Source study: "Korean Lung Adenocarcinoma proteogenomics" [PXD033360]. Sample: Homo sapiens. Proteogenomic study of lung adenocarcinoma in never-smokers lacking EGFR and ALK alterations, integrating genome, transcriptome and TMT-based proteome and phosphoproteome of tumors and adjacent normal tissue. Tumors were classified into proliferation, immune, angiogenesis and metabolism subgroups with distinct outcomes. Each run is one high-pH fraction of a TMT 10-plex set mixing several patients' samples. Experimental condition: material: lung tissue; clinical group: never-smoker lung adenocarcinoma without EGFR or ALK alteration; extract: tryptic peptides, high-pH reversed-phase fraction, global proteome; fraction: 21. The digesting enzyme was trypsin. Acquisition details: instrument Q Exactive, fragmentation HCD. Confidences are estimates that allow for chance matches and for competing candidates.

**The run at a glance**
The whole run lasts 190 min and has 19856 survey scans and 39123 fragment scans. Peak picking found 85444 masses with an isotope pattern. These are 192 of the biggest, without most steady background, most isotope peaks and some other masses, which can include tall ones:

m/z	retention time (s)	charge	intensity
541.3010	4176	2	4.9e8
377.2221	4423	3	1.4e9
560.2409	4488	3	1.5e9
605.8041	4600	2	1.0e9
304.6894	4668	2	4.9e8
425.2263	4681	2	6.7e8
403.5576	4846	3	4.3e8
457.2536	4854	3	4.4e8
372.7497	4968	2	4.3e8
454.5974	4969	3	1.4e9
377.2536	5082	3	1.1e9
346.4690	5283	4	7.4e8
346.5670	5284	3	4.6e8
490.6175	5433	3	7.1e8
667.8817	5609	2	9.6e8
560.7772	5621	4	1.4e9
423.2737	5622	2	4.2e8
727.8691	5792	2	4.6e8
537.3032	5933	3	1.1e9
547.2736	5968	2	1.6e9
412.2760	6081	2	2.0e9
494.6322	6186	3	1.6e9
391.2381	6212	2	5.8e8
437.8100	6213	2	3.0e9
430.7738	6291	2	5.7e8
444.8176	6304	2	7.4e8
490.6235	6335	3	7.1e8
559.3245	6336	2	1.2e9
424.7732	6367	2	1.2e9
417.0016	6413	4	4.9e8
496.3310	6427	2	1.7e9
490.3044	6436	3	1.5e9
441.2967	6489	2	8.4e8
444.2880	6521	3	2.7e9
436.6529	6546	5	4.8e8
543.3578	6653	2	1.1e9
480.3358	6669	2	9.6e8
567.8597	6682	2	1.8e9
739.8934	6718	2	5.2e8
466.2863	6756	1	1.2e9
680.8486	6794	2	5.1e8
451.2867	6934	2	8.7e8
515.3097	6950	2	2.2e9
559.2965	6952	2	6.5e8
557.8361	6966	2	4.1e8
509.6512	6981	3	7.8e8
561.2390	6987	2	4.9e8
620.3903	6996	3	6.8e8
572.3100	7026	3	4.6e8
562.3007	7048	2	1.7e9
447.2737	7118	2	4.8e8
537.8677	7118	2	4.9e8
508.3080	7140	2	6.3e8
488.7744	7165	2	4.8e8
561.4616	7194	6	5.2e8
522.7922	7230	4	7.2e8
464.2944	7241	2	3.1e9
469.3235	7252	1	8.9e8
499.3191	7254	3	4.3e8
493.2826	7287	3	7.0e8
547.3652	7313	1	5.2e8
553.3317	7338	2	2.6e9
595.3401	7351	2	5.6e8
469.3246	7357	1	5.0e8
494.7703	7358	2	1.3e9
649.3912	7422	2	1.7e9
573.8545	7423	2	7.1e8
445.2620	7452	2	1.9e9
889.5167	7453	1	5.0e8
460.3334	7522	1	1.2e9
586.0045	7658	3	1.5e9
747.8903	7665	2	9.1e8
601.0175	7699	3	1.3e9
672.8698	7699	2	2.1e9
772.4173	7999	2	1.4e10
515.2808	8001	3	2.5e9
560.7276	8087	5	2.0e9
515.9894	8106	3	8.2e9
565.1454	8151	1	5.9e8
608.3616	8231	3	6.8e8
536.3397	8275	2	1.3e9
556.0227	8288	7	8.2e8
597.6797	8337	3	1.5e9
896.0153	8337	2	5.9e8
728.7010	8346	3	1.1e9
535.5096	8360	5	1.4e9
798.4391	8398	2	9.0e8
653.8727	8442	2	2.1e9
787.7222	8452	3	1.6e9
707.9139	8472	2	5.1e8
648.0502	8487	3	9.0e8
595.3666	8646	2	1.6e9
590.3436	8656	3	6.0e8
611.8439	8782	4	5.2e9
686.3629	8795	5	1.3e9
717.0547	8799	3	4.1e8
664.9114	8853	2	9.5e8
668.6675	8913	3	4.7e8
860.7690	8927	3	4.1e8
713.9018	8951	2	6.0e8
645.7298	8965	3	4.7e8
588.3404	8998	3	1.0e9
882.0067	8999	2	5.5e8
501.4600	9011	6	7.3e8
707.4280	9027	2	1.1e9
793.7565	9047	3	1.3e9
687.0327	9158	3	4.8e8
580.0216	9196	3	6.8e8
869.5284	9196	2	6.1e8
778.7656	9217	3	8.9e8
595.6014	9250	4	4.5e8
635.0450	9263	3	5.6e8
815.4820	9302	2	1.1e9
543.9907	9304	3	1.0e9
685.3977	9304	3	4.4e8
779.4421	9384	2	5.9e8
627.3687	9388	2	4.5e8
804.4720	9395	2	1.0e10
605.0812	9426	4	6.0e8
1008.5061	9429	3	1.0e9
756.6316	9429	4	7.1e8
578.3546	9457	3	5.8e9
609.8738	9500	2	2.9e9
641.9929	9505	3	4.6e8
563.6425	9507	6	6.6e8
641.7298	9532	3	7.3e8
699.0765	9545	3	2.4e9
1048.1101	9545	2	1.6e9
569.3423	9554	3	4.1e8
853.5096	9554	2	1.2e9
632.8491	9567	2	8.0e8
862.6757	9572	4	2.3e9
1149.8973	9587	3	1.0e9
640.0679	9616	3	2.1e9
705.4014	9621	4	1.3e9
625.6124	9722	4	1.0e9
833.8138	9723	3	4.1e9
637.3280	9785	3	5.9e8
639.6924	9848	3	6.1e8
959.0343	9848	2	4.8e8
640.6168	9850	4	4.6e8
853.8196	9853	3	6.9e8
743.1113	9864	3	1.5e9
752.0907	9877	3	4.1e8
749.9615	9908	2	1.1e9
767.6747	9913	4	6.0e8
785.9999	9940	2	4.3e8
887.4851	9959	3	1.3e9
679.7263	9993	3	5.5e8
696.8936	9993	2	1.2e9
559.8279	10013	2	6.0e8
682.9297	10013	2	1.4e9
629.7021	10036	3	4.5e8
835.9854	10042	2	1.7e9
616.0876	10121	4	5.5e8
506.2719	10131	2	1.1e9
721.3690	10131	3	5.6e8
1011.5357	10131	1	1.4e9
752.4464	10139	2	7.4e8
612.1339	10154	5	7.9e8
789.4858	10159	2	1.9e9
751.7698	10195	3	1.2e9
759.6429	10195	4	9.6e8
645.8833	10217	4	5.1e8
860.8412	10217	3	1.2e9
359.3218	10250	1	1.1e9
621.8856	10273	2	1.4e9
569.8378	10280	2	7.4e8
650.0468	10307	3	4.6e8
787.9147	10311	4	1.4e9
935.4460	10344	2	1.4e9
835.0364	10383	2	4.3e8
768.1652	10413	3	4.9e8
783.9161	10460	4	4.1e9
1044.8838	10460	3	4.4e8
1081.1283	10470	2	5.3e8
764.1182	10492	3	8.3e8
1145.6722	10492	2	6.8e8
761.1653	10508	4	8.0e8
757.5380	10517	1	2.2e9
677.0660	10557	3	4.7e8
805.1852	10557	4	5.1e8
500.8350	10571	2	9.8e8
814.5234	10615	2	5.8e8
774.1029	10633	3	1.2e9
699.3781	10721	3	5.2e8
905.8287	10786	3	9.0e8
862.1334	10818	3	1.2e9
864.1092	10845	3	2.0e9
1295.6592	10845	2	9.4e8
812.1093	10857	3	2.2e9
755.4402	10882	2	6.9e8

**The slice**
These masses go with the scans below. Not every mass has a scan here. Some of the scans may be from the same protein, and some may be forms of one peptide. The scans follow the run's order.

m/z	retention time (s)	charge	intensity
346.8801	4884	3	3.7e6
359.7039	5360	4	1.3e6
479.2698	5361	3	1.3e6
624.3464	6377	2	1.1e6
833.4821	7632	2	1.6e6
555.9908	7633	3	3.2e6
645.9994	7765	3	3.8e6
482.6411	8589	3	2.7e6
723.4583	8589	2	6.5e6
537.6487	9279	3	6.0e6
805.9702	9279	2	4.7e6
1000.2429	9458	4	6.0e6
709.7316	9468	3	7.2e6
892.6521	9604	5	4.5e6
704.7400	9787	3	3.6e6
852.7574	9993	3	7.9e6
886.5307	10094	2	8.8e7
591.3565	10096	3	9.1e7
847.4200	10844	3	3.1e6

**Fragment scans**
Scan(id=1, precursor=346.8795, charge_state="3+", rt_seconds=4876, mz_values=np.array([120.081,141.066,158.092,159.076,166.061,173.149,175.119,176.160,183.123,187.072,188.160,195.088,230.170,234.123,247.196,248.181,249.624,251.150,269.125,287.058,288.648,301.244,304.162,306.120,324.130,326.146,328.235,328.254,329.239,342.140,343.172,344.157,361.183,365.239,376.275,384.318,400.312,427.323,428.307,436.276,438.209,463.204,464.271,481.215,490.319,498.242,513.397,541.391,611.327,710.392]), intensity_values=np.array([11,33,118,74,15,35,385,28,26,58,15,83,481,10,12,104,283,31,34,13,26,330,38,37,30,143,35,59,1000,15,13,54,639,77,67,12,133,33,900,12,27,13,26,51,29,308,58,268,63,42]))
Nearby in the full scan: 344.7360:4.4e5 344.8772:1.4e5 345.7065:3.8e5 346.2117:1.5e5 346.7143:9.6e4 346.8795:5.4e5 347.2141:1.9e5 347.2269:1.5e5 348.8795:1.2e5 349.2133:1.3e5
Peak assignments: 175.119 y1 +R, 304.162 y2 +E, 361.183 y3 +G, 498.242 y4 +H, 249.624 y4++, 611.327 y5 +L, 710.392 y6 +V, 329.239 b1 +[TMT6plex]-V, 428.307 b2 +V, 541.391 b3 +L, 158.092 y1-NH3, 343.172 y3-H2O, 344.157 y3-NH3, 481.215 y4-NH3, 301.244 a1, 400.312 a2, 513.397 a3, 159.076 internal GE-CO, 187.072 internal GE, 195.088 internal HG, 251.150 internal LH, 306.120 internal HGE-H2O, 324.130 internal HGE, 230.170 intact tag
Call: [TMT6plex]-VVLHGER (prob. 99%)

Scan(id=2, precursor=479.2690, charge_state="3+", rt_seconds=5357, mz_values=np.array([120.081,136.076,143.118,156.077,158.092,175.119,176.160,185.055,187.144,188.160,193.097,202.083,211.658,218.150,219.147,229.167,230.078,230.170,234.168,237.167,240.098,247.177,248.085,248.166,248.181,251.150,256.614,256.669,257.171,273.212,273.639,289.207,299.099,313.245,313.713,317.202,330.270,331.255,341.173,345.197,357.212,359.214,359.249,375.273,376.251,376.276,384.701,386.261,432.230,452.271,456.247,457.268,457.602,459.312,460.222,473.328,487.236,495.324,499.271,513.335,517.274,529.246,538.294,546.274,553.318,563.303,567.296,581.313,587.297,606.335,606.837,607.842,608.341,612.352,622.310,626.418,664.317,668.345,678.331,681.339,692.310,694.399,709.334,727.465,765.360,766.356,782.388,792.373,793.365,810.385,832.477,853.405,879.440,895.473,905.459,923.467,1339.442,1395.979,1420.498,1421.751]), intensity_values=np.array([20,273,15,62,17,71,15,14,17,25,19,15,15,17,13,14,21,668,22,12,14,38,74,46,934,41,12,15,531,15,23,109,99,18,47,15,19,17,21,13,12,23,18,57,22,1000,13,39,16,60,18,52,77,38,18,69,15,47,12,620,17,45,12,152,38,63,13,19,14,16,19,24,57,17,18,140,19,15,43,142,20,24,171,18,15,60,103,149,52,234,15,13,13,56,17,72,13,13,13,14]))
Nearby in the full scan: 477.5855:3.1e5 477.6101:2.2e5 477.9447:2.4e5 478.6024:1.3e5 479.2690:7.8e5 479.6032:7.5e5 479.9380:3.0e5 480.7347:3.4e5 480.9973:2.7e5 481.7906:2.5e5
Peak assignments: 376.276 y1 +K[TMT6plex], 513.335 y2 +H, 257.171 y2++, 626.418 y3 +L, 313.713 y3++, 727.465 y4 +T, 546.274 b3 +[TMT6plex]-NDS, 709.334 b4 +Y, 810.385 b5 +T, 923.467 b6 +L, 359.249 y1-NH3, 495.324 y2-H2O, 529.246 b3-NH3, 692.310 b4-NH3, 792.373 b5-H2O, 905.459 b6-H2O, 681.339 a4, 782.388 a5, 895.473 a6, 251.150 internal LH, 136.076 imm(Y), 230.170 intact tag
Call: [TMT6plex]-NDSYTLHK[TMT6plex] (prob. 99%)

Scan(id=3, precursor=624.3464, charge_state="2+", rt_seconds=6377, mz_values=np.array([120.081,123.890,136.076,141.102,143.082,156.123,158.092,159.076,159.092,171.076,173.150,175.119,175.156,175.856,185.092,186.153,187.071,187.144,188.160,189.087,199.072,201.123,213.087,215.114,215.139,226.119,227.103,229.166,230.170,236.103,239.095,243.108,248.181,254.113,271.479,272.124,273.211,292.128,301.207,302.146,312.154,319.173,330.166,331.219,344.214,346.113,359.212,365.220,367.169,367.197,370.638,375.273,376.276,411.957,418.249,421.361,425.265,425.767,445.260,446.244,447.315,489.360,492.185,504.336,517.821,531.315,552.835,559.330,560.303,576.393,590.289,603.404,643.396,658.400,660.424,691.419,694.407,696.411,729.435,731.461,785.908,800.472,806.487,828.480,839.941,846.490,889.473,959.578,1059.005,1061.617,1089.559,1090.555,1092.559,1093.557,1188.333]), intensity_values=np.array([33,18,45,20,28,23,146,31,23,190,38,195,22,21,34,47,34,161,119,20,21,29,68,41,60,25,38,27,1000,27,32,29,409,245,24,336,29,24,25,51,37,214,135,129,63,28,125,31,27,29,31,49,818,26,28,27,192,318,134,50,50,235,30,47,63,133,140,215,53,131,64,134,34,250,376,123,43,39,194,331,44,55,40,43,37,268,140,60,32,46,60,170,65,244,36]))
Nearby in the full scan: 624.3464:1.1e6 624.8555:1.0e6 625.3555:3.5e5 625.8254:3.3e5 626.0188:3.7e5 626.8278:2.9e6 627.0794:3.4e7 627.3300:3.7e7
Peak assignments: 175.119 y1 +R, 319.173 y3 +SG, 590.289 y6 +AAE, 889.473 y9 +SLV, 359.212 b1 +[TMT6plex]-E, 446.244 b2 +S, 559.330 b3 +L, 658.400 b4 +V, 729.435 b5 +A, 800.472 b6 +A, 158.092 y1-NH3, 215.114 y2-NH3, 302.146 y3-NH3, 331.219 a1, 418.249 a2, 230.170 intact tag
Call: [TMT6plex]-ESLVAAESGR (prob. 90%)

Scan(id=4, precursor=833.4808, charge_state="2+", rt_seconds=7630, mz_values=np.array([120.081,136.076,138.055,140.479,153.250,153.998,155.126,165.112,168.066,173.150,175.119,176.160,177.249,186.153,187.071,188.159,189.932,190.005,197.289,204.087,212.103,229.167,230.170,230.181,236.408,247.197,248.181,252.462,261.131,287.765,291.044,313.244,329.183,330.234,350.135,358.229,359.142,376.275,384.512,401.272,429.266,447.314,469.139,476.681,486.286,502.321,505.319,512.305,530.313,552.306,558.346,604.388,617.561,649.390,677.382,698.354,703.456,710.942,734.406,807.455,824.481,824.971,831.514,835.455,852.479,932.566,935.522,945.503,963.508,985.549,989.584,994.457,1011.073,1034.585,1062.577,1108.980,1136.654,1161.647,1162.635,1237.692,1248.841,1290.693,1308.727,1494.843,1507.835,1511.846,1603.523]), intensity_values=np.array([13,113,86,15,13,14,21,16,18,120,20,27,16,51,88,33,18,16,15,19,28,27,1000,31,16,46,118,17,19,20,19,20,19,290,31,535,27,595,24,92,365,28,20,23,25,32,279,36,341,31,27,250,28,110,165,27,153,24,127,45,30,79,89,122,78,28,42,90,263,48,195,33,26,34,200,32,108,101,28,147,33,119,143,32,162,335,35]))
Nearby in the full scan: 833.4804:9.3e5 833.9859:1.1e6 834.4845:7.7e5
Peak assignments: 376.275 y1 +K[TMT6plex], 505.319 y2 +E, 604.388 y3 +V, 703.456 y4 +V, 831.514 y5 +Q, 932.566 y6 +T, 989.584 y7 +G, 1136.654 y8 +F, 1237.692 y9 +T, 1308.727 y10 +A, 358.229 b1 +[TMT6plex]-Q, 429.266 b2 +A, 530.313 b3 +T, 677.382 b4 +F, 734.406 b5 +G, 835.455 b6 +T, 963.508 b7 +Q, 1062.577 b8 +V, 1161.647 b9 +V, 1290.693 b10 +E, 486.286 y7-H2O++, 512.305 b3-H2O, 945.503 b7-H2O, 330.234 a1, 401.272 a2, 502.321 a3, 649.390 a4, 807.455 a6, 1034.585 a8, 824.481 p-H2O++, 824.971 p-NH3++, 329.183 internal TQV, 120.081 imm(F), 230.170 intact tag
Call: [TMT6plex]-QATFGTQVVEK[TMT6plex] (prob. 99%)

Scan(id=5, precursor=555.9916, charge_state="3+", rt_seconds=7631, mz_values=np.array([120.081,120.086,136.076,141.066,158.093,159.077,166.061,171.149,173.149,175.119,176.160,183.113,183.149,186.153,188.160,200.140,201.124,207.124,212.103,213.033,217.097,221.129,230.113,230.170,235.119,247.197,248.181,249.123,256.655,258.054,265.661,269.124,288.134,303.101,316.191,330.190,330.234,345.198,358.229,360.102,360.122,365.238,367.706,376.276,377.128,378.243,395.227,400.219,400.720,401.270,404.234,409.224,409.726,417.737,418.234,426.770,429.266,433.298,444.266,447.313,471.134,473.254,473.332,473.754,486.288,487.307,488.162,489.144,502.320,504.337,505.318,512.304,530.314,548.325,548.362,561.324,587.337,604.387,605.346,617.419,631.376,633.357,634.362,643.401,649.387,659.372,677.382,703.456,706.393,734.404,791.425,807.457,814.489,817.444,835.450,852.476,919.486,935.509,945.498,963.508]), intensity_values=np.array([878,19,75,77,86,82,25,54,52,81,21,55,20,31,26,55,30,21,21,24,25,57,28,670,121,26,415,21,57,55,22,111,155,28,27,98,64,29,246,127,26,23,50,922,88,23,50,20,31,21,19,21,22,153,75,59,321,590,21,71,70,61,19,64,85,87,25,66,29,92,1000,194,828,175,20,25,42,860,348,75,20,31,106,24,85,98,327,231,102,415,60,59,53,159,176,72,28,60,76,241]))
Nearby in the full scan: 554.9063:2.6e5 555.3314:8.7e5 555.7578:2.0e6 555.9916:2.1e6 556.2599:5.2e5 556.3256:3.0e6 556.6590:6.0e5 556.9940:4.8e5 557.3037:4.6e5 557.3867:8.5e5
The same neutral mass as scan 4, at another charge and at about the same time. Shared peaks include that scan's b4, b5, b6, b7, y1, y2, y3 and y4.
Peak assignments: 376.276 y1 +K[TMT6plex], 505.318 y2 +E, 604.387 y3 +V, 703.456 y4 +V, 358.229 b1 +[TMT6plex]-Q, 429.266 b2 +A, 530.314 b3 +T, 677.382 b4 +F, 734.404 b5 +G, 835.450 b6 +T, 963.508 b7 +Q, 487.307 y2-H2O, 814.489 y5-NH3, 486.288 y7-H2O++, 512.304 b3-H2O, 659.372 b4-H2O, 817.444 b6-H2O, 945.498 b7-H2O, 330.234 a1, 401.270 a2, 502.320 a3, 649.387 a4, 807.457 a6, 935.509 a7, 141.066 internal GT-H2O, 159.077 internal GT, 212.103 internal TQ-H2O, 221.129 internal TF-CO, 230.113 internal TQ, 249.123 internal TF, 120.081 imm(F), 230.170 intact tag
Call: [TMT6plex]-QATFGTQVVEK[TMT6plex] (prob. 99%)

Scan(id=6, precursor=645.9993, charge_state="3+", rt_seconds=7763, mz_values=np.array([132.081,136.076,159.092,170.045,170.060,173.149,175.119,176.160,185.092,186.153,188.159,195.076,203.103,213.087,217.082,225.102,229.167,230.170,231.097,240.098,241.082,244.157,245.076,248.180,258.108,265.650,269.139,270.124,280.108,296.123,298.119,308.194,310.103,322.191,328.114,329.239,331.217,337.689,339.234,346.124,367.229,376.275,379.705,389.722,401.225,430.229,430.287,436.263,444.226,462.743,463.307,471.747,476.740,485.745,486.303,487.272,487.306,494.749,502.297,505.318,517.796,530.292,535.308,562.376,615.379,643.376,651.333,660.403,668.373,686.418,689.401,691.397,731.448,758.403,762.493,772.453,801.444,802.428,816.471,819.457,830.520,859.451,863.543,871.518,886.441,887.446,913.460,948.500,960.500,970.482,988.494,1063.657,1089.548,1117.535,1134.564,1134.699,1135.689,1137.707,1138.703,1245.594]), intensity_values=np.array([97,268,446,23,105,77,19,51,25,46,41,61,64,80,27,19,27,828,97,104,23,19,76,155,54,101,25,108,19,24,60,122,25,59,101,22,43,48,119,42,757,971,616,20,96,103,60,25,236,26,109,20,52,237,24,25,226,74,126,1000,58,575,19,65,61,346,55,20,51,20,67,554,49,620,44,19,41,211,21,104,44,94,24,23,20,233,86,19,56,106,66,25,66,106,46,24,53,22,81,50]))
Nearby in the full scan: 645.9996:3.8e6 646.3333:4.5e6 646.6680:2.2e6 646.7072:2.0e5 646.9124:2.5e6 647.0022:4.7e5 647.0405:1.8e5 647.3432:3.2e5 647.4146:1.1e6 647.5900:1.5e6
Peak assignments: 376.275 y1 +K[TMT6plex], 505.318 y2 +E, 691.397 y3 +W, 819.457 y4 +Q, 948.500 y5 +E, 367.229 b1 +[TMT6plex]-H, 530.292 b2 +Y, 265.650 b2++, 643.376 b3 +L, 322.191 b3++, 758.403 b4 +D, 379.705 b4++, 887.446 b5 +E, 444.226 b5++, 988.494 b6 +T, 494.749 b6++, 1117.535 b7 +E, 1245.594 b8 +Q, 487.306 y2-H2O, 244.157 y2-H2O++, 337.689 y3-NH3++, 801.444 y4-H2O, 802.428 y4-NH3, 401.225 y4-H2O++, 970.482 b6-H2O, 485.745 b6-H2O++, 339.234 a1, 502.297 a2, 615.379 a3, 859.451 a5, 960.500 a6, 203.103 internal ET-CO, 213.087 internal ET-H2O, 217.082 internal DE-CO, 231.097 internal ET, 240.098 internal EQ-H2O, 245.076 internal DE, 258.108 internal EQ, 328.114 internal DET-H2O, 346.124 internal DET, 136.076 imm(Y), 159.092 imm(W), 230.170 intact tag
Call: [TMT6plex]-HYLDETEQWEK[TMT6plex] (prob. 99%)

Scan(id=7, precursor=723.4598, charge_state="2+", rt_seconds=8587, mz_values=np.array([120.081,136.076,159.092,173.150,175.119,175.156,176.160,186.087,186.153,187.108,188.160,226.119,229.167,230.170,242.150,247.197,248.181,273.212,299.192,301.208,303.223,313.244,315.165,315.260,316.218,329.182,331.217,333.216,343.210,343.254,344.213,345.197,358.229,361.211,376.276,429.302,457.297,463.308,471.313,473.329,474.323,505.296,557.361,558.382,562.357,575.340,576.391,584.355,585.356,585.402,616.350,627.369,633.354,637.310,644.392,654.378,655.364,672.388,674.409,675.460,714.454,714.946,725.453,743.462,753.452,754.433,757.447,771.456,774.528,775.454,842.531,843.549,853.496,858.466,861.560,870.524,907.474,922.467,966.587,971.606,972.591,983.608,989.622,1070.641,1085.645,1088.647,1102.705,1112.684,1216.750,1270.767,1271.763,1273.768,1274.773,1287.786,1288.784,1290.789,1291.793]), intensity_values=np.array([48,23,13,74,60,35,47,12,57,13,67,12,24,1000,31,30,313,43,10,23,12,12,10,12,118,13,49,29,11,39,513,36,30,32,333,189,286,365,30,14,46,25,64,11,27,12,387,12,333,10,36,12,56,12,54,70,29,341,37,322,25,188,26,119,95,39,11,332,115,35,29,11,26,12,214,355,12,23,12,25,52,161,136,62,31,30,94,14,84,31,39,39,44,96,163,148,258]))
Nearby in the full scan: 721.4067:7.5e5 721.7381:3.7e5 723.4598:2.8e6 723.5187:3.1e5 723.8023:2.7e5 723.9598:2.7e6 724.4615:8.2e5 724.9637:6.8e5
Peak assignments: 376.276 y1 +K[TMT6plex], 463.308 y2 +S, 576.391 y3 +L, 675.460 y4 +V, 774.528 y5 +V, 861.560 y6 +S, 989.622 y7 +Q, 1102.705 y8 +L, 344.213 b1 +[TMT6plex]-N, 457.297 b2 +L, 585.356 b3 +Q, 672.388 b4 +S, 771.456 b5 +V, 870.524 b6 +V, 983.608 b7 +L, 1070.641 b8 +S, 558.382 y3-H2O, 843.549 y6-H2O, 971.606 y7-H2O, 972.591 y7-NH3, 654.378 b4-H2O, 655.364 b4-NH3, 753.452 b5-H2O, 754.433 b5-NH3, 853.496 b6-NH3, 966.587 b7-NH3, 316.218 a1, 429.302 a2, 557.361 a3, 644.392 a4, 743.462 a5, 842.531 a6, 714.454 p-H2O++, 714.946 p-NH3++, 187.108 internal SV, 242.150 internal LQ, 315.165 internal QSV, 329.182 internal LQS, 230.170 intact tag
Call: [TMT6plex]-NLQSVVLSK[TMT6plex] (prob. 99%)

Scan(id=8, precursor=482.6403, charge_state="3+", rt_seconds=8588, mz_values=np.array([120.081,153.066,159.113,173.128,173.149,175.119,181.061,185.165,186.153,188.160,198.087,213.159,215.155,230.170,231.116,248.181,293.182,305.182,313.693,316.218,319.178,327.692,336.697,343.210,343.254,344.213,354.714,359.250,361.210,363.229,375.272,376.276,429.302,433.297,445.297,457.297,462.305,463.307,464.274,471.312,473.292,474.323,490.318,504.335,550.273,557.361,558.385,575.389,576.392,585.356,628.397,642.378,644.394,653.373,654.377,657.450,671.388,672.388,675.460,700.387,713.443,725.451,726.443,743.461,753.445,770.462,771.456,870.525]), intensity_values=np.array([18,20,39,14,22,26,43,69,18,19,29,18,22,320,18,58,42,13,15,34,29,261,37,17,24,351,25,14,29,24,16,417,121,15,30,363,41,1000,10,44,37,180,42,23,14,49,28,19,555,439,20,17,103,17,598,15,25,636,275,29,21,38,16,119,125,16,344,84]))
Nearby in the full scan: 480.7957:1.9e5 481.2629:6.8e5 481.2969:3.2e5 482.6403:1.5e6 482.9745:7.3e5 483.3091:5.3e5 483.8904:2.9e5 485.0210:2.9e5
The same neutral mass as scan 7, in a different charge state and at about the same time. The peaks in common include scan 7's b3, b4, b5, b6, y1, y2, y3 and y4.
Peak assignments: 376.276 y1 +K[TMT6plex], 463.307 y2 +S, 576.392 y3 +L, 675.460 y4 +V, 344.213 b1 +[TMT6plex]-N, 457.297 b2 +L, 585.356 b3 +Q, 672.388 b4 +S, 771.456 b5 +V, 870.525 b6 +V, 359.250 y1-NH3, 445.297 y2-H2O, 558.385 y3-H2O, 657.450 y4-H2O, 654.377 b4-H2O, 753.445 b5-H2O, 316.218 a1, 429.302 a2, 557.361 a3, 644.394 a4, 743.461 a5, 185.165 internal VL-CO, 213.159 internal VL, 230.170 intact tag
Call: [TMT6plex]-NLQSVVLSK[TMT6plex] (prob. 99%)

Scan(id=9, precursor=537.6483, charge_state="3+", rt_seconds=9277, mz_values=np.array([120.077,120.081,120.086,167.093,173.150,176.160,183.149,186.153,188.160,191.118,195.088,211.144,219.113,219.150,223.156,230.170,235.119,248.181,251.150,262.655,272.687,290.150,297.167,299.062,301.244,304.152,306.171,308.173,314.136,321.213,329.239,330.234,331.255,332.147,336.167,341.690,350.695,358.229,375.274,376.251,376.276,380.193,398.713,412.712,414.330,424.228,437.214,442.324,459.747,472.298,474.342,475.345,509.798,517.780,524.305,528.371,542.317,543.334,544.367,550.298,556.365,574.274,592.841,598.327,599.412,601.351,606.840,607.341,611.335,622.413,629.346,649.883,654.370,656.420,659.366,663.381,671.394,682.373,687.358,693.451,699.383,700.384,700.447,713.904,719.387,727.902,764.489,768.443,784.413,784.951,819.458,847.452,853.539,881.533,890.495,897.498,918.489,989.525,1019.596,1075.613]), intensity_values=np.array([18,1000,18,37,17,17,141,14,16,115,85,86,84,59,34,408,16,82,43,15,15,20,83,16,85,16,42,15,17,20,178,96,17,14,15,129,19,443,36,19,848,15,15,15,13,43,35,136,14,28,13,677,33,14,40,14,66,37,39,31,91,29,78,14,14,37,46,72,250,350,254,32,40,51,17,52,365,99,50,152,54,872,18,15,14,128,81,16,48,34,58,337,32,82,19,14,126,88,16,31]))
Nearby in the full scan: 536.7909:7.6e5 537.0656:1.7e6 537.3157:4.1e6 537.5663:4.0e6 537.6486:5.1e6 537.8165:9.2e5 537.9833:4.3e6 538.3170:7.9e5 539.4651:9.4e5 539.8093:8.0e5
Peak assignments: 376.276 y1 +K[TMT6plex], 475.345 y2 +V, 622.413 y3 +F, 693.451 y4 +A, 764.489 y5 +A, 358.229 b1 +[TMT6plex]-Q, 542.317 b3 +PS, 629.346 b4 +S, 700.384 b5 +A, 847.452 b6 +F, 918.489 b7 +A, 989.525 b8 +A, 524.305 b3-H2O, 611.335 b4-H2O, 682.373 b5-H2O, 330.234 a1, 601.351 a4, 819.458 a6, 890.495 a7, 191.118 internal AF-CO, 219.113 internal AF, 290.150 internal AFA, 120.081 imm(F), 230.170 intact tag
Call: [TMT6plex]-QPSSAFAAFVK[TMT6plex] (prob. 99%)

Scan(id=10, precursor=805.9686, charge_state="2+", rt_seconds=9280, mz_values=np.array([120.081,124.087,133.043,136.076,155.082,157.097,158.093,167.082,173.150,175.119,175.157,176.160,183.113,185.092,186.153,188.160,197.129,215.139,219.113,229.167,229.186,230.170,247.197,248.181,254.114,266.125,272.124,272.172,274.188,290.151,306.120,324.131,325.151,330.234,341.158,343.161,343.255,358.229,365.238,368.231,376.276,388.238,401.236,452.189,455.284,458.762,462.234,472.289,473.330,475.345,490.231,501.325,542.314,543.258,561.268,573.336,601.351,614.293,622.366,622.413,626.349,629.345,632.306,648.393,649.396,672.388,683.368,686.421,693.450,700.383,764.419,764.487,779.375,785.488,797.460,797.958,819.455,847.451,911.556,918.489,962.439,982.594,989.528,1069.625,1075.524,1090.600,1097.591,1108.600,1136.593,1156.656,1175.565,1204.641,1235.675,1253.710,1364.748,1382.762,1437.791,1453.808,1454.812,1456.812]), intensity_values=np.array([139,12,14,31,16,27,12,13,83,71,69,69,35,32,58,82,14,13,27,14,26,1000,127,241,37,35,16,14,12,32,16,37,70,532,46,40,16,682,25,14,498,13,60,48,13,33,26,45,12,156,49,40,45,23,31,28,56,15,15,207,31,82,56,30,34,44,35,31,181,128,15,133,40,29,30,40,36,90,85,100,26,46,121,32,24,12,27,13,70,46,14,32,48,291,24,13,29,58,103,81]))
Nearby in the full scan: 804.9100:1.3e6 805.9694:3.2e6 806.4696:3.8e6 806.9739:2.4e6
The same neutral mass as scan 9, at another charge and at about the same time. The peaks in common include that scan's b6, b7, b8, y1, y2, y3, y4 and y5.
Peak assignments: 376.276 y1 +K[TMT6plex], 475.345 y2 +V, 622.413 y3 +F, 693.450 y4 +A, 764.487 y5 +A, 911.556 y6 +F, 982.594 y7 +A, 1069.625 y8 +S, 1156.656 y9 +S, 1253.710 y10 +P, 358.229 b1 +[TMT6plex]-Q, 455.284 b2 +P, 542.314 b3 +S, 629.345 b4 +S, 700.383 b5 +A, 847.451 b6 +F, 918.489 b7 +A, 989.528 b8 +A, 1136.593 b9 +F, 330.234 a1, 601.351 a4, 672.388 a5, 819.455 a6, 1108.600 a9, 797.460 p-NH3++, 157.097 internal PS-CO, 167.082 internal PS-H2O, 185.092 internal PS, 219.113 internal AF, 254.114 internal PSS-H2O, 272.124 internal PSS, 290.151 internal AFA, 343.161 internal PSSA, 490.231 internal PSSAF, 561.268 internal PSSAFA, 120.081 imm(F), 230.170 intact tag, 797.958 p-NH3++ isotope
Call: [TMT6plex]-QPSSAFAAFVK[TMT6plex] (prob. 99%)

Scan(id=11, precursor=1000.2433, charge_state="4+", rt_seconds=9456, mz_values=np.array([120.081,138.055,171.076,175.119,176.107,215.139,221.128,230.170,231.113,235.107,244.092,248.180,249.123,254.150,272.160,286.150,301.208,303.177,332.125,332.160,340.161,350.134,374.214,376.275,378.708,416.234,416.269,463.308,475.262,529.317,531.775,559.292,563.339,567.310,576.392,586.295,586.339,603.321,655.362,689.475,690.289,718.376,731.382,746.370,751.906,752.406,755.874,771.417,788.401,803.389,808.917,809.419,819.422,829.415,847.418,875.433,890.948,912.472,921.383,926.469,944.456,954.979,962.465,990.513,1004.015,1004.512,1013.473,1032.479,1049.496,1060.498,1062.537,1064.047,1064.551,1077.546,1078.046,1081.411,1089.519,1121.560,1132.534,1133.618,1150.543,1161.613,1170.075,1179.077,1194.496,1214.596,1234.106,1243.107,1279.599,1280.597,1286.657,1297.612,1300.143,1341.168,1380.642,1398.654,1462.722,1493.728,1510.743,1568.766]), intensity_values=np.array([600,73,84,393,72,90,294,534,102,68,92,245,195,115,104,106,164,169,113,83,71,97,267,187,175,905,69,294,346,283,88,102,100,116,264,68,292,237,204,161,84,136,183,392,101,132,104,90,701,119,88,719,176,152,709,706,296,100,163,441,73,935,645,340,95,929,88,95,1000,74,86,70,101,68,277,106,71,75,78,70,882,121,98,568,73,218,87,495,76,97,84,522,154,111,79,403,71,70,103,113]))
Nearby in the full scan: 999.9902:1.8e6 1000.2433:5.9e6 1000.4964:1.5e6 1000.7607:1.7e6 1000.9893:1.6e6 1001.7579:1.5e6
Peak assignments: 175.119 y1 +R, 303.177 y2 +Q, 374.214 y3 +A, 475.262 y4 +T, 603.321 y5 +Q, 731.382 y6 +Q, 788.401 y7 +G, 875.433 y8 +S, 962.465 y9 +S, 1049.496 y10 +S, 1150.543 y11 +T, 1297.612 y12 +F, 1398.654 y13 +T, 1568.766 y15 +GL, 301.208 b1 +[TMT6plex]-A, 416.234 b2 +D, 529.317 b3 +I, 586.339 b4 +G, 746.370 b5 +C[Carbamidomethyl], 847.418 b6 +T, 751.906 b11++, 809.419 b12++ +D, 890.948 b13++ +Y, 926.469 b14++ +A, 954.979 b15++ +G, 1004.512 b16++ +V, 1078.046 b17++ +F, 1121.560 b18++ +S, 1179.077 b19++ +D, 1214.596 b20++ +A, 1243.107 b21++ +G, 286.150 y2-NH3, 586.295 y5-NH3, 1132.534 y11-H2O, 1279.599 y12-H2O, 1280.597 y12-NH3, 1380.642 y13-H2O, 1493.728 y14-H2O, 829.415 b6-H2O, 1170.075 b19-H2O++, 1234.106 b21-H2O++, 1341.168 b23-H2O++, 718.376 a5, 819.422 a6, 215.139 internal LT, 221.128 internal TF-CO, 231.113 internal TF-H2O, 235.107 internal YA, 244.092 internal DAG, 249.123 internal TF, 254.150 internal GLT-H2O, 272.160 internal GLT, 350.134 internal DYA, 771.417 internal PGSGK[TMT6plex]D, 120.081 imm(F), 230.170 intact tag, 752.406 b11++ isotope
Call: [TMT6plex]-ADIGC[Carbamidomethyl]TPGSGK[TMT6plex]DYAGVFSDAGLTFTSSSGQQTAQR isolated at M+2 (prob. 99%)

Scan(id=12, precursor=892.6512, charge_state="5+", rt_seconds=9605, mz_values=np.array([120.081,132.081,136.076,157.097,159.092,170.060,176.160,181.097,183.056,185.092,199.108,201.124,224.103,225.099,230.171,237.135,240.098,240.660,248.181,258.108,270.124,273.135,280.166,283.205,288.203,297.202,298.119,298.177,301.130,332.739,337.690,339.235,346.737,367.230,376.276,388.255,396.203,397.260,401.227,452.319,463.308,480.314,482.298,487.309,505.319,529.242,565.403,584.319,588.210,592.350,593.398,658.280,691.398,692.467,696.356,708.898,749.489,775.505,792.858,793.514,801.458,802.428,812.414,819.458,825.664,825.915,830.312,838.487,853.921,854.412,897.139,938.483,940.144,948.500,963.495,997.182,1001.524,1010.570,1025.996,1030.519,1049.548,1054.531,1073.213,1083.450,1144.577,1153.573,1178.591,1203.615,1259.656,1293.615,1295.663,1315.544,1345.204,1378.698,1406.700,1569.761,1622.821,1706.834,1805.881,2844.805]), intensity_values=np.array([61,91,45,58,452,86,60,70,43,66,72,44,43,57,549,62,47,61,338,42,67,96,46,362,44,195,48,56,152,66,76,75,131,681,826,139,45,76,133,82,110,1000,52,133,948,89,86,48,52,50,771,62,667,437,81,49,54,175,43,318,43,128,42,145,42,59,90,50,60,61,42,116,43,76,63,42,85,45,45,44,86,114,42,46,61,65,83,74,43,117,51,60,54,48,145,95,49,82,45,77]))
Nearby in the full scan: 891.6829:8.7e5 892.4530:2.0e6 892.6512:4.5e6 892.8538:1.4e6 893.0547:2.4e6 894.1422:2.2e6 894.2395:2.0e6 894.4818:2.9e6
Peak assignments: 376.276 y1 +K[TMT6plex], 505.319 y2 +E, 691.398 y3 +W, 819.458 y4 +Q, 948.500 y5 +E, 1049.548 y6 +T, 1178.591 y7 +E, 1293.615 y8 +D, 1406.700 y9 +L, 1569.761 y10 +Y, 1706.834 y11 +H, 853.921 y11++, 1805.881 y12 +V, 1345.204 y21++, 897.139 y21+++, 367.230 b1 +[TMT6plex]-H, 480.314 b2 +L, 240.660 b2++, 593.398 b3 +I, 297.202 b3++, 692.467 b4 +V, 346.737 b4++, 793.514 b5 +T, 397.260 b5++, 1622.821 b13, 487.309 y2-H2O, 337.690 y3-NH3++, 802.428 y4-NH3, 401.227 y4-H2O++, 775.505 b5-H2O, 388.255 b5-H2O++, 339.235 a1, 452.319 a2, 565.403 a3, 157.097 internal PS-CO, 181.097 internal TP-H2O, 185.092 internal PS, 199.108 internal TP, 201.124 internal VT, 237.135 internal VH, 240.098 internal EQ-H2O, 258.108 internal EQ, 273.135 internal HY-CO, 280.166 internal VTP-H2O, 298.177 internal VTP, 301.130 internal HY, 482.298 internal PTVIA, 529.242 internal HYLD, 588.210 internal PSGC[Carbamidomethyl]GE, 136.076 imm(Y), 159.092 imm(W), 230.171 intact tag
Call: [TMT6plex]-HLIVTPSGC[Carbamidomethyl]GEQNM[Oxidation]IGMTPTVIAVHYLDETEQWEK[TMT6plex] isolated at M+1 (prob. 55%) or [TMT6plex]-HLIVTPSGC[Carbamidomethyl]GEQNMIGM[Oxidation]TPTVIAVHYLDETEQWEK[TMT6plex] isolated at M+1 (prob. 30%) or [TMT6plex]-HLIVTP[Oxidation]SGC[Carbamidomethyl]GEQNMIGMTPTVIAVHYLDETEQWEK[TMT6plex] isolated at M+1 (prob. 5%)
The site of the modification is ambiguous.

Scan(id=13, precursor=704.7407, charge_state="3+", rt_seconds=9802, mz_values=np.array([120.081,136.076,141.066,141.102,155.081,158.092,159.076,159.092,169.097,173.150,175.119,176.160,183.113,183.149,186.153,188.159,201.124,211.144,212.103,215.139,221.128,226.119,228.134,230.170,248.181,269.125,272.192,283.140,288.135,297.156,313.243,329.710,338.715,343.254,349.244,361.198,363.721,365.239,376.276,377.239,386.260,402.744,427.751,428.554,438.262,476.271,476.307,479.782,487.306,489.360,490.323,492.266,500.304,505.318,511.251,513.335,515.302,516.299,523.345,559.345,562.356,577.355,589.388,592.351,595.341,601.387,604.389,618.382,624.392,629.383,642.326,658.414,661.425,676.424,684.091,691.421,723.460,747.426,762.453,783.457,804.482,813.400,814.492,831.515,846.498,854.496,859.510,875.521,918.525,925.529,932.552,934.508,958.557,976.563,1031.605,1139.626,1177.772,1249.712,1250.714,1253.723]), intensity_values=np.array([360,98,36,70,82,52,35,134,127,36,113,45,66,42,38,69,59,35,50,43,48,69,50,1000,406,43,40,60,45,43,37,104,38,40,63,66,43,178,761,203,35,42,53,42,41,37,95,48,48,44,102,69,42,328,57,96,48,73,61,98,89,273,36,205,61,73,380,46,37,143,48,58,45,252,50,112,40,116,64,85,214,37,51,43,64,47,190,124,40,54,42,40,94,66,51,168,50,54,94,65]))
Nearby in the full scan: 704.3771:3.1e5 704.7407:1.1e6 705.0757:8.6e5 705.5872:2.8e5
Relative to scan 5, this peptide measures about 446.25 Da heavier. The peaks in common include scan 5's y1, y2 and y3. Shifted by that mass: that scan's b1 to 804.482 (b5 here), b2 to 875.521 (b6 here), b3 to 976.563 (b7 here).
Peak assignments: 376.276 y1 +K[TMT6plex], 505.318 y2 +E, 604.389 y3 +V, 831.515 y5 +QV, 377.239 b1 +[TMT6plex]-F, 476.307 b2 +V, 577.355 b3 +T, 676.424 b4 +V, 804.482 b5 +Q, 875.521 b6 +A, 976.563 b7 +T, 487.306 y2-H2O, 814.492 y5-NH3, 559.345 b3-H2O, 658.414 b4-H2O, 958.557 b7-H2O, 349.244 a1, 120.081 imm(F), 230.170 intact tag
Call: [TMT6plex]-FVTVQATFGTQVVEK[TMT6plex] (prob. 99%)

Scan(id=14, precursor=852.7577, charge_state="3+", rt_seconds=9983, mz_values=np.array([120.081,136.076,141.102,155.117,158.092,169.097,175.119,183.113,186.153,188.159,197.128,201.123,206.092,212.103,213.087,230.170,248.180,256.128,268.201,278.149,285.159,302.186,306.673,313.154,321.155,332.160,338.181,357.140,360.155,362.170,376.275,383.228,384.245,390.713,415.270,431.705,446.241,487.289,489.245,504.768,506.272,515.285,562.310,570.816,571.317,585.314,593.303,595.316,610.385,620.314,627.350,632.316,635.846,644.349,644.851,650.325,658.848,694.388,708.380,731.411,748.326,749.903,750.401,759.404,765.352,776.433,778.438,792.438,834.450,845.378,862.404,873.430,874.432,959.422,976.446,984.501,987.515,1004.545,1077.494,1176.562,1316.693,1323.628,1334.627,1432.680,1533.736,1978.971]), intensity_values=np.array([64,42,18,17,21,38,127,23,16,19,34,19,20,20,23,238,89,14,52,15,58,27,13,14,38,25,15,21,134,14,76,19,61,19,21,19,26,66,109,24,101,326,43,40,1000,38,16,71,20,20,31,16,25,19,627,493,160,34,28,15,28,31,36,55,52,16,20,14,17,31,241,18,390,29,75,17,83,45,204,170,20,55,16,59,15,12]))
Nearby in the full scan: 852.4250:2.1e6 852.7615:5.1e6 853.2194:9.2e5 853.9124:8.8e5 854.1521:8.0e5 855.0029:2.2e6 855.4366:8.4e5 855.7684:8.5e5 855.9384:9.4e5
Peak assignments: 175.119 y1 +R, 338.181 y2 +Y, 506.272 y4 +PA, 593.303 y5 +S, 650.325 y6 +G, 765.352 y7 +D, 862.404 y8 +P, 431.705 y8++, 976.446 y9 +N, 1077.494 y10 +T, 1176.562 y11 +V, 1323.628 y12 +F, 384.245 b2 +[TMT6plex]-PG, 515.285 b3 +M, 759.404 b5 +PF, 874.432 b6 +D, 987.515 b7 +L, 158.092 y1-NH3, 321.155 y2-NH3, 489.245 y4-NH3, 632.316 y6-H2O, 748.326 y7-NH3, 845.378 y8-NH3, 959.422 y9-NH3, 1316.693 b10-CH4SO, 487.289 a3, 731.411 a5, 141.102 internal PA-CO, 169.097 internal PA, 183.113 internal VT-H2O, 201.123 internal VT, 212.103 internal NP, 213.087 internal PD, 256.128 internal SPA, 332.160 internal PAY, 357.140 internal PDGS, 360.155 internal PFD, 120.081 imm(F), 136.076 imm(Y), 230.170 intact tag
Call: [TMT6plex]-PGMPFDLM[Oxidation]VFVTNPDGSPAYR (prob. 99%)

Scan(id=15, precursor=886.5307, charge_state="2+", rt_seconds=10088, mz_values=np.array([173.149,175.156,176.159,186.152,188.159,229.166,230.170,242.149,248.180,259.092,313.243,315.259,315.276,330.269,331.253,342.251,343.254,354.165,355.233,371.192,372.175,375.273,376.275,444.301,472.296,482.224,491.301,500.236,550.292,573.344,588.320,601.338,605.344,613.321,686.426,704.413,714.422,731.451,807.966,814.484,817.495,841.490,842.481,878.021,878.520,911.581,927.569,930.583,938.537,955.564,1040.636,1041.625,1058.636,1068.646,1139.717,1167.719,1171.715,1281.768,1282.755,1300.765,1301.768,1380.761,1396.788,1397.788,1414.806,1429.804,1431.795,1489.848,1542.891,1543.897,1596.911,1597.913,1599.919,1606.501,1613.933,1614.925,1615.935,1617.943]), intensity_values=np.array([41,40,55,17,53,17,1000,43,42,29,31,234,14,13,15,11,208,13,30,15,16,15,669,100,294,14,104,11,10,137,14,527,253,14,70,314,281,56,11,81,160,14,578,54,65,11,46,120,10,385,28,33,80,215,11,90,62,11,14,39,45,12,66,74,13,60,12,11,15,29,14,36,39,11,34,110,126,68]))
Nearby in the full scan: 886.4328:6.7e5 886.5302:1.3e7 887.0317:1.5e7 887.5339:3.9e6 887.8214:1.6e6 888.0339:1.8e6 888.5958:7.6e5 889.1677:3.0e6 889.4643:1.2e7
Peak assignments: 376.275 y1 +K[TMT6plex], 491.301 y2 +D, 605.344 y3 +N, 704.413 y4 +V, 817.495 y5 +I, 930.583 y6 +L, 1058.636 y7 +Q, 1171.715 y8 +L, 1300.765 y9 +E, 1429.804 y10 +E, 343.254 b1 +[TMT6plex]-I, 472.296 b2 +E, 601.338 b3 +E, 714.422 b4 +L, 842.481 b5 +Q, 955.564 b6 +L, 1068.646 b7 +I, 1167.719 b8 +V, 1281.768 b9 +N, 1396.788 b10 +D, 588.320 y3-NH3, 1040.636 y7-H2O, 1282.755 y9-H2O, 938.537 b6-NH3, 315.259 a1, 444.301 a2, 573.344 a3, 686.426 a4, 814.484 a5, 927.569 a6, 1139.717 a8, 878.021 p-NH3++, 242.149 internal LQ, 259.092 internal EE, 354.165 internal EEL-H2O, 355.233 internal LQL, 371.192 internal ELQ, 372.175 internal EEL, 500.236 internal EELQ, 230.170 intact tag, 878.520 p-NH3++ isotope, 1301.768 y9 isotope, 1397.788 b10 isotope
Call: [TMT6plex]-IEELQLIVNDK[TMT6plex] (prob. 99%)

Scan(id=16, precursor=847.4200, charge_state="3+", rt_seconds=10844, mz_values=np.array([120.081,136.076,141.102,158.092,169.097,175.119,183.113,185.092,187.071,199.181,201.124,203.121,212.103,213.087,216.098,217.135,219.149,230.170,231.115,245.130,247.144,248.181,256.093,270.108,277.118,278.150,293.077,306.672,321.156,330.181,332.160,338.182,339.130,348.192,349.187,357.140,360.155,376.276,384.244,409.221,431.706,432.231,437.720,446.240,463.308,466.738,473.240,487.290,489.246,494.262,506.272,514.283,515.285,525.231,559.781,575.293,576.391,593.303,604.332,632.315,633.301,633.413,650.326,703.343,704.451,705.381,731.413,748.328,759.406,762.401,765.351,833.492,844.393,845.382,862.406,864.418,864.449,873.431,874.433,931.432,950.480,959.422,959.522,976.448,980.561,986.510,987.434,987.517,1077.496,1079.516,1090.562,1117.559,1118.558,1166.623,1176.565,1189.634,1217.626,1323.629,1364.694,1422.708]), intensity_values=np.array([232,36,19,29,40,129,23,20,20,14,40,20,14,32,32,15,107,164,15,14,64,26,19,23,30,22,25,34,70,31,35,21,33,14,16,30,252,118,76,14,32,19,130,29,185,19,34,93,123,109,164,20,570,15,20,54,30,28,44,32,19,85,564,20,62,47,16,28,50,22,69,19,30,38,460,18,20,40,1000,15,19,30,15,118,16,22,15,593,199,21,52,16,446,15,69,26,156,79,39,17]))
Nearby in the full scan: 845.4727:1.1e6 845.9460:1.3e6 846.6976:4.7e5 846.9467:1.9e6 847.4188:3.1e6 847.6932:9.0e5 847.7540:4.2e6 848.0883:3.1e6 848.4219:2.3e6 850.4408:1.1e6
Against scan 14, the neutral mass is about 16.01 Da lighter. The peaks in common include scan 14's y6, y7, y8, y8++, y9, y10, y11 and y12.
Peak assignments: 175.119 y1 +R, 338.182 y2 +Y, 409.221 y3 +A, 506.272 y4 +P, 593.303 y5 +S, 650.326 y6 +G, 765.351 y7 +D, 862.406 y8 +P, 431.706 y8++, 976.448 y9 +N, 1077.496 y10 +T, 1176.565 y11 +V, 1323.629 y12 +F, 1422.708 y13 +V, 384.244 b2 +[TMT6plex]-PG, 515.285 b3 +M, 759.406 b5 +PF, 874.433 b6 +D, 987.517 b7 +L, 1118.558 b8 +M, 1217.626 b9 +V, 1364.694 b10 +F, 158.092 y1-NH3, 321.156 y2-NH3, 489.246 y4-NH3, 245.130 y4-NH3++, 575.293 y5-H2O, 632.315 y6-H2O, 633.301 y6-NH3, 748.328 y7-NH3, 844.393 y8-H2O, 845.382 y8-NH3, 959.422 y9-NH3, 703.343 y13-NH3++, 487.290 a3, 731.413 a5, 959.522 a7, 1090.562 a8, 1189.634 a9, 141.102 internal PA-CO, 169.097 internal PA, 183.113 internal VT-H2O, 185.092 internal SP, 201.124 internal VT, 203.121 internal MV-CO, 212.103 internal NP, 213.087 internal PD, 216.098 internal TN, 219.149 internal VF-CO, 231.115 internal MV, 247.144 internal VF, 270.108 internal PDG, 330.181 internal FVT-H2O, 332.160 internal PAY, 348.192 internal FVT, 357.140 internal PDGS, 360.155 internal PFD, 473.240 internal PFDL, 525.231 internal PDGSPA, 120.081 imm(F), 136.076 imm(Y), 230.170 intact tag
Call: [TMT6plex]-PGMPFDLMVFVTNPDGSPAYR (prob. 99%)

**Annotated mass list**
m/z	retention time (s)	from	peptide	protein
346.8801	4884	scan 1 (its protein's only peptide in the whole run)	[TMT6plex]-VVLHGER	DNASE1L1 (rests on one peptide)
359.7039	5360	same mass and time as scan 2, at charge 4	[TMT6plex]-NDSYTLHK[TMT6plex]	PSMC5
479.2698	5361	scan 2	[TMT6plex]-NDSYTLHK[TMT6plex]	PSMC5
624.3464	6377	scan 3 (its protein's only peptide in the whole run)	[TMT6plex]-ESLVAAESGR	WDR24 (rests on one peptide)
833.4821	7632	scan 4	[TMT6plex]-QATFGTQVVEK[TMT6plex]	C3
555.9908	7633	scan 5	[TMT6plex]-QATFGTQVVEK[TMT6plex]	C3
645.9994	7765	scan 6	[TMT6plex]-HYLDETEQWEK[TMT6plex]	C3
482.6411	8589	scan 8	[TMT6plex]-NLQSVVLSK[TMT6plex]	MSH2
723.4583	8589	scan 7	[TMT6plex]-NLQSVVLSK[TMT6plex]	MSH2
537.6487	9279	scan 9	[TMT6plex]-QPSSAFAAFVK[TMT6plex]	C3
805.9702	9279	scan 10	[TMT6plex]-QPSSAFAAFVK[TMT6plex]	C3
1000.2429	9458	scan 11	[TMT6plex]-ADIGC[Carbamidomethyl]TPGSGK[TMT6plex]DYAGVFSDAGLTFTSSSGQQTAQR isolated at M+2	C3
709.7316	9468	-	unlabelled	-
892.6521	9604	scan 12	[TMT6plex]-HLIVTPSGC[Carbamidomethyl]GEQNM[Oxidation]IGMTPTVIAVHYLDETEQWEK[TMT6plex] isolated at M+1 (site uncertain)	C3
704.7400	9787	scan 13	[TMT6plex]-FVTVQATFGTQVVEK[TMT6plex]	C3
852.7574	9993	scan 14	[TMT6plex]-PGMPFDLM[Oxidation]VFVTNPDGSPAYR	C3
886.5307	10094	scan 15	[TMT6plex]-IEELQLIVNDK[TMT6plex]	PSMC5
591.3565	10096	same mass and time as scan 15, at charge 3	[TMT6plex]-IEELQLIVNDK[TMT6plex]	PSMC5
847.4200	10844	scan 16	[TMT6plex]-PGMPFDLMVFVTNPDGSPAYR	C3

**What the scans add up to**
- Scans 2 and 15: 2 peptides of 26S proteasome regulatory subunit 8 (PSMC5, P62195). These scans cover residues 28-38 and 118-125 of its 406 residues.
- Scans 4, 5, 6, 9, 10, 11, 12, 13, 14 and 16: 7 peptides of Complement C3 (C3, P01024). These scans cover residues 105-119, 366-386, 623-657, 1002-1036 and 1061-1071 of its 1663 residues.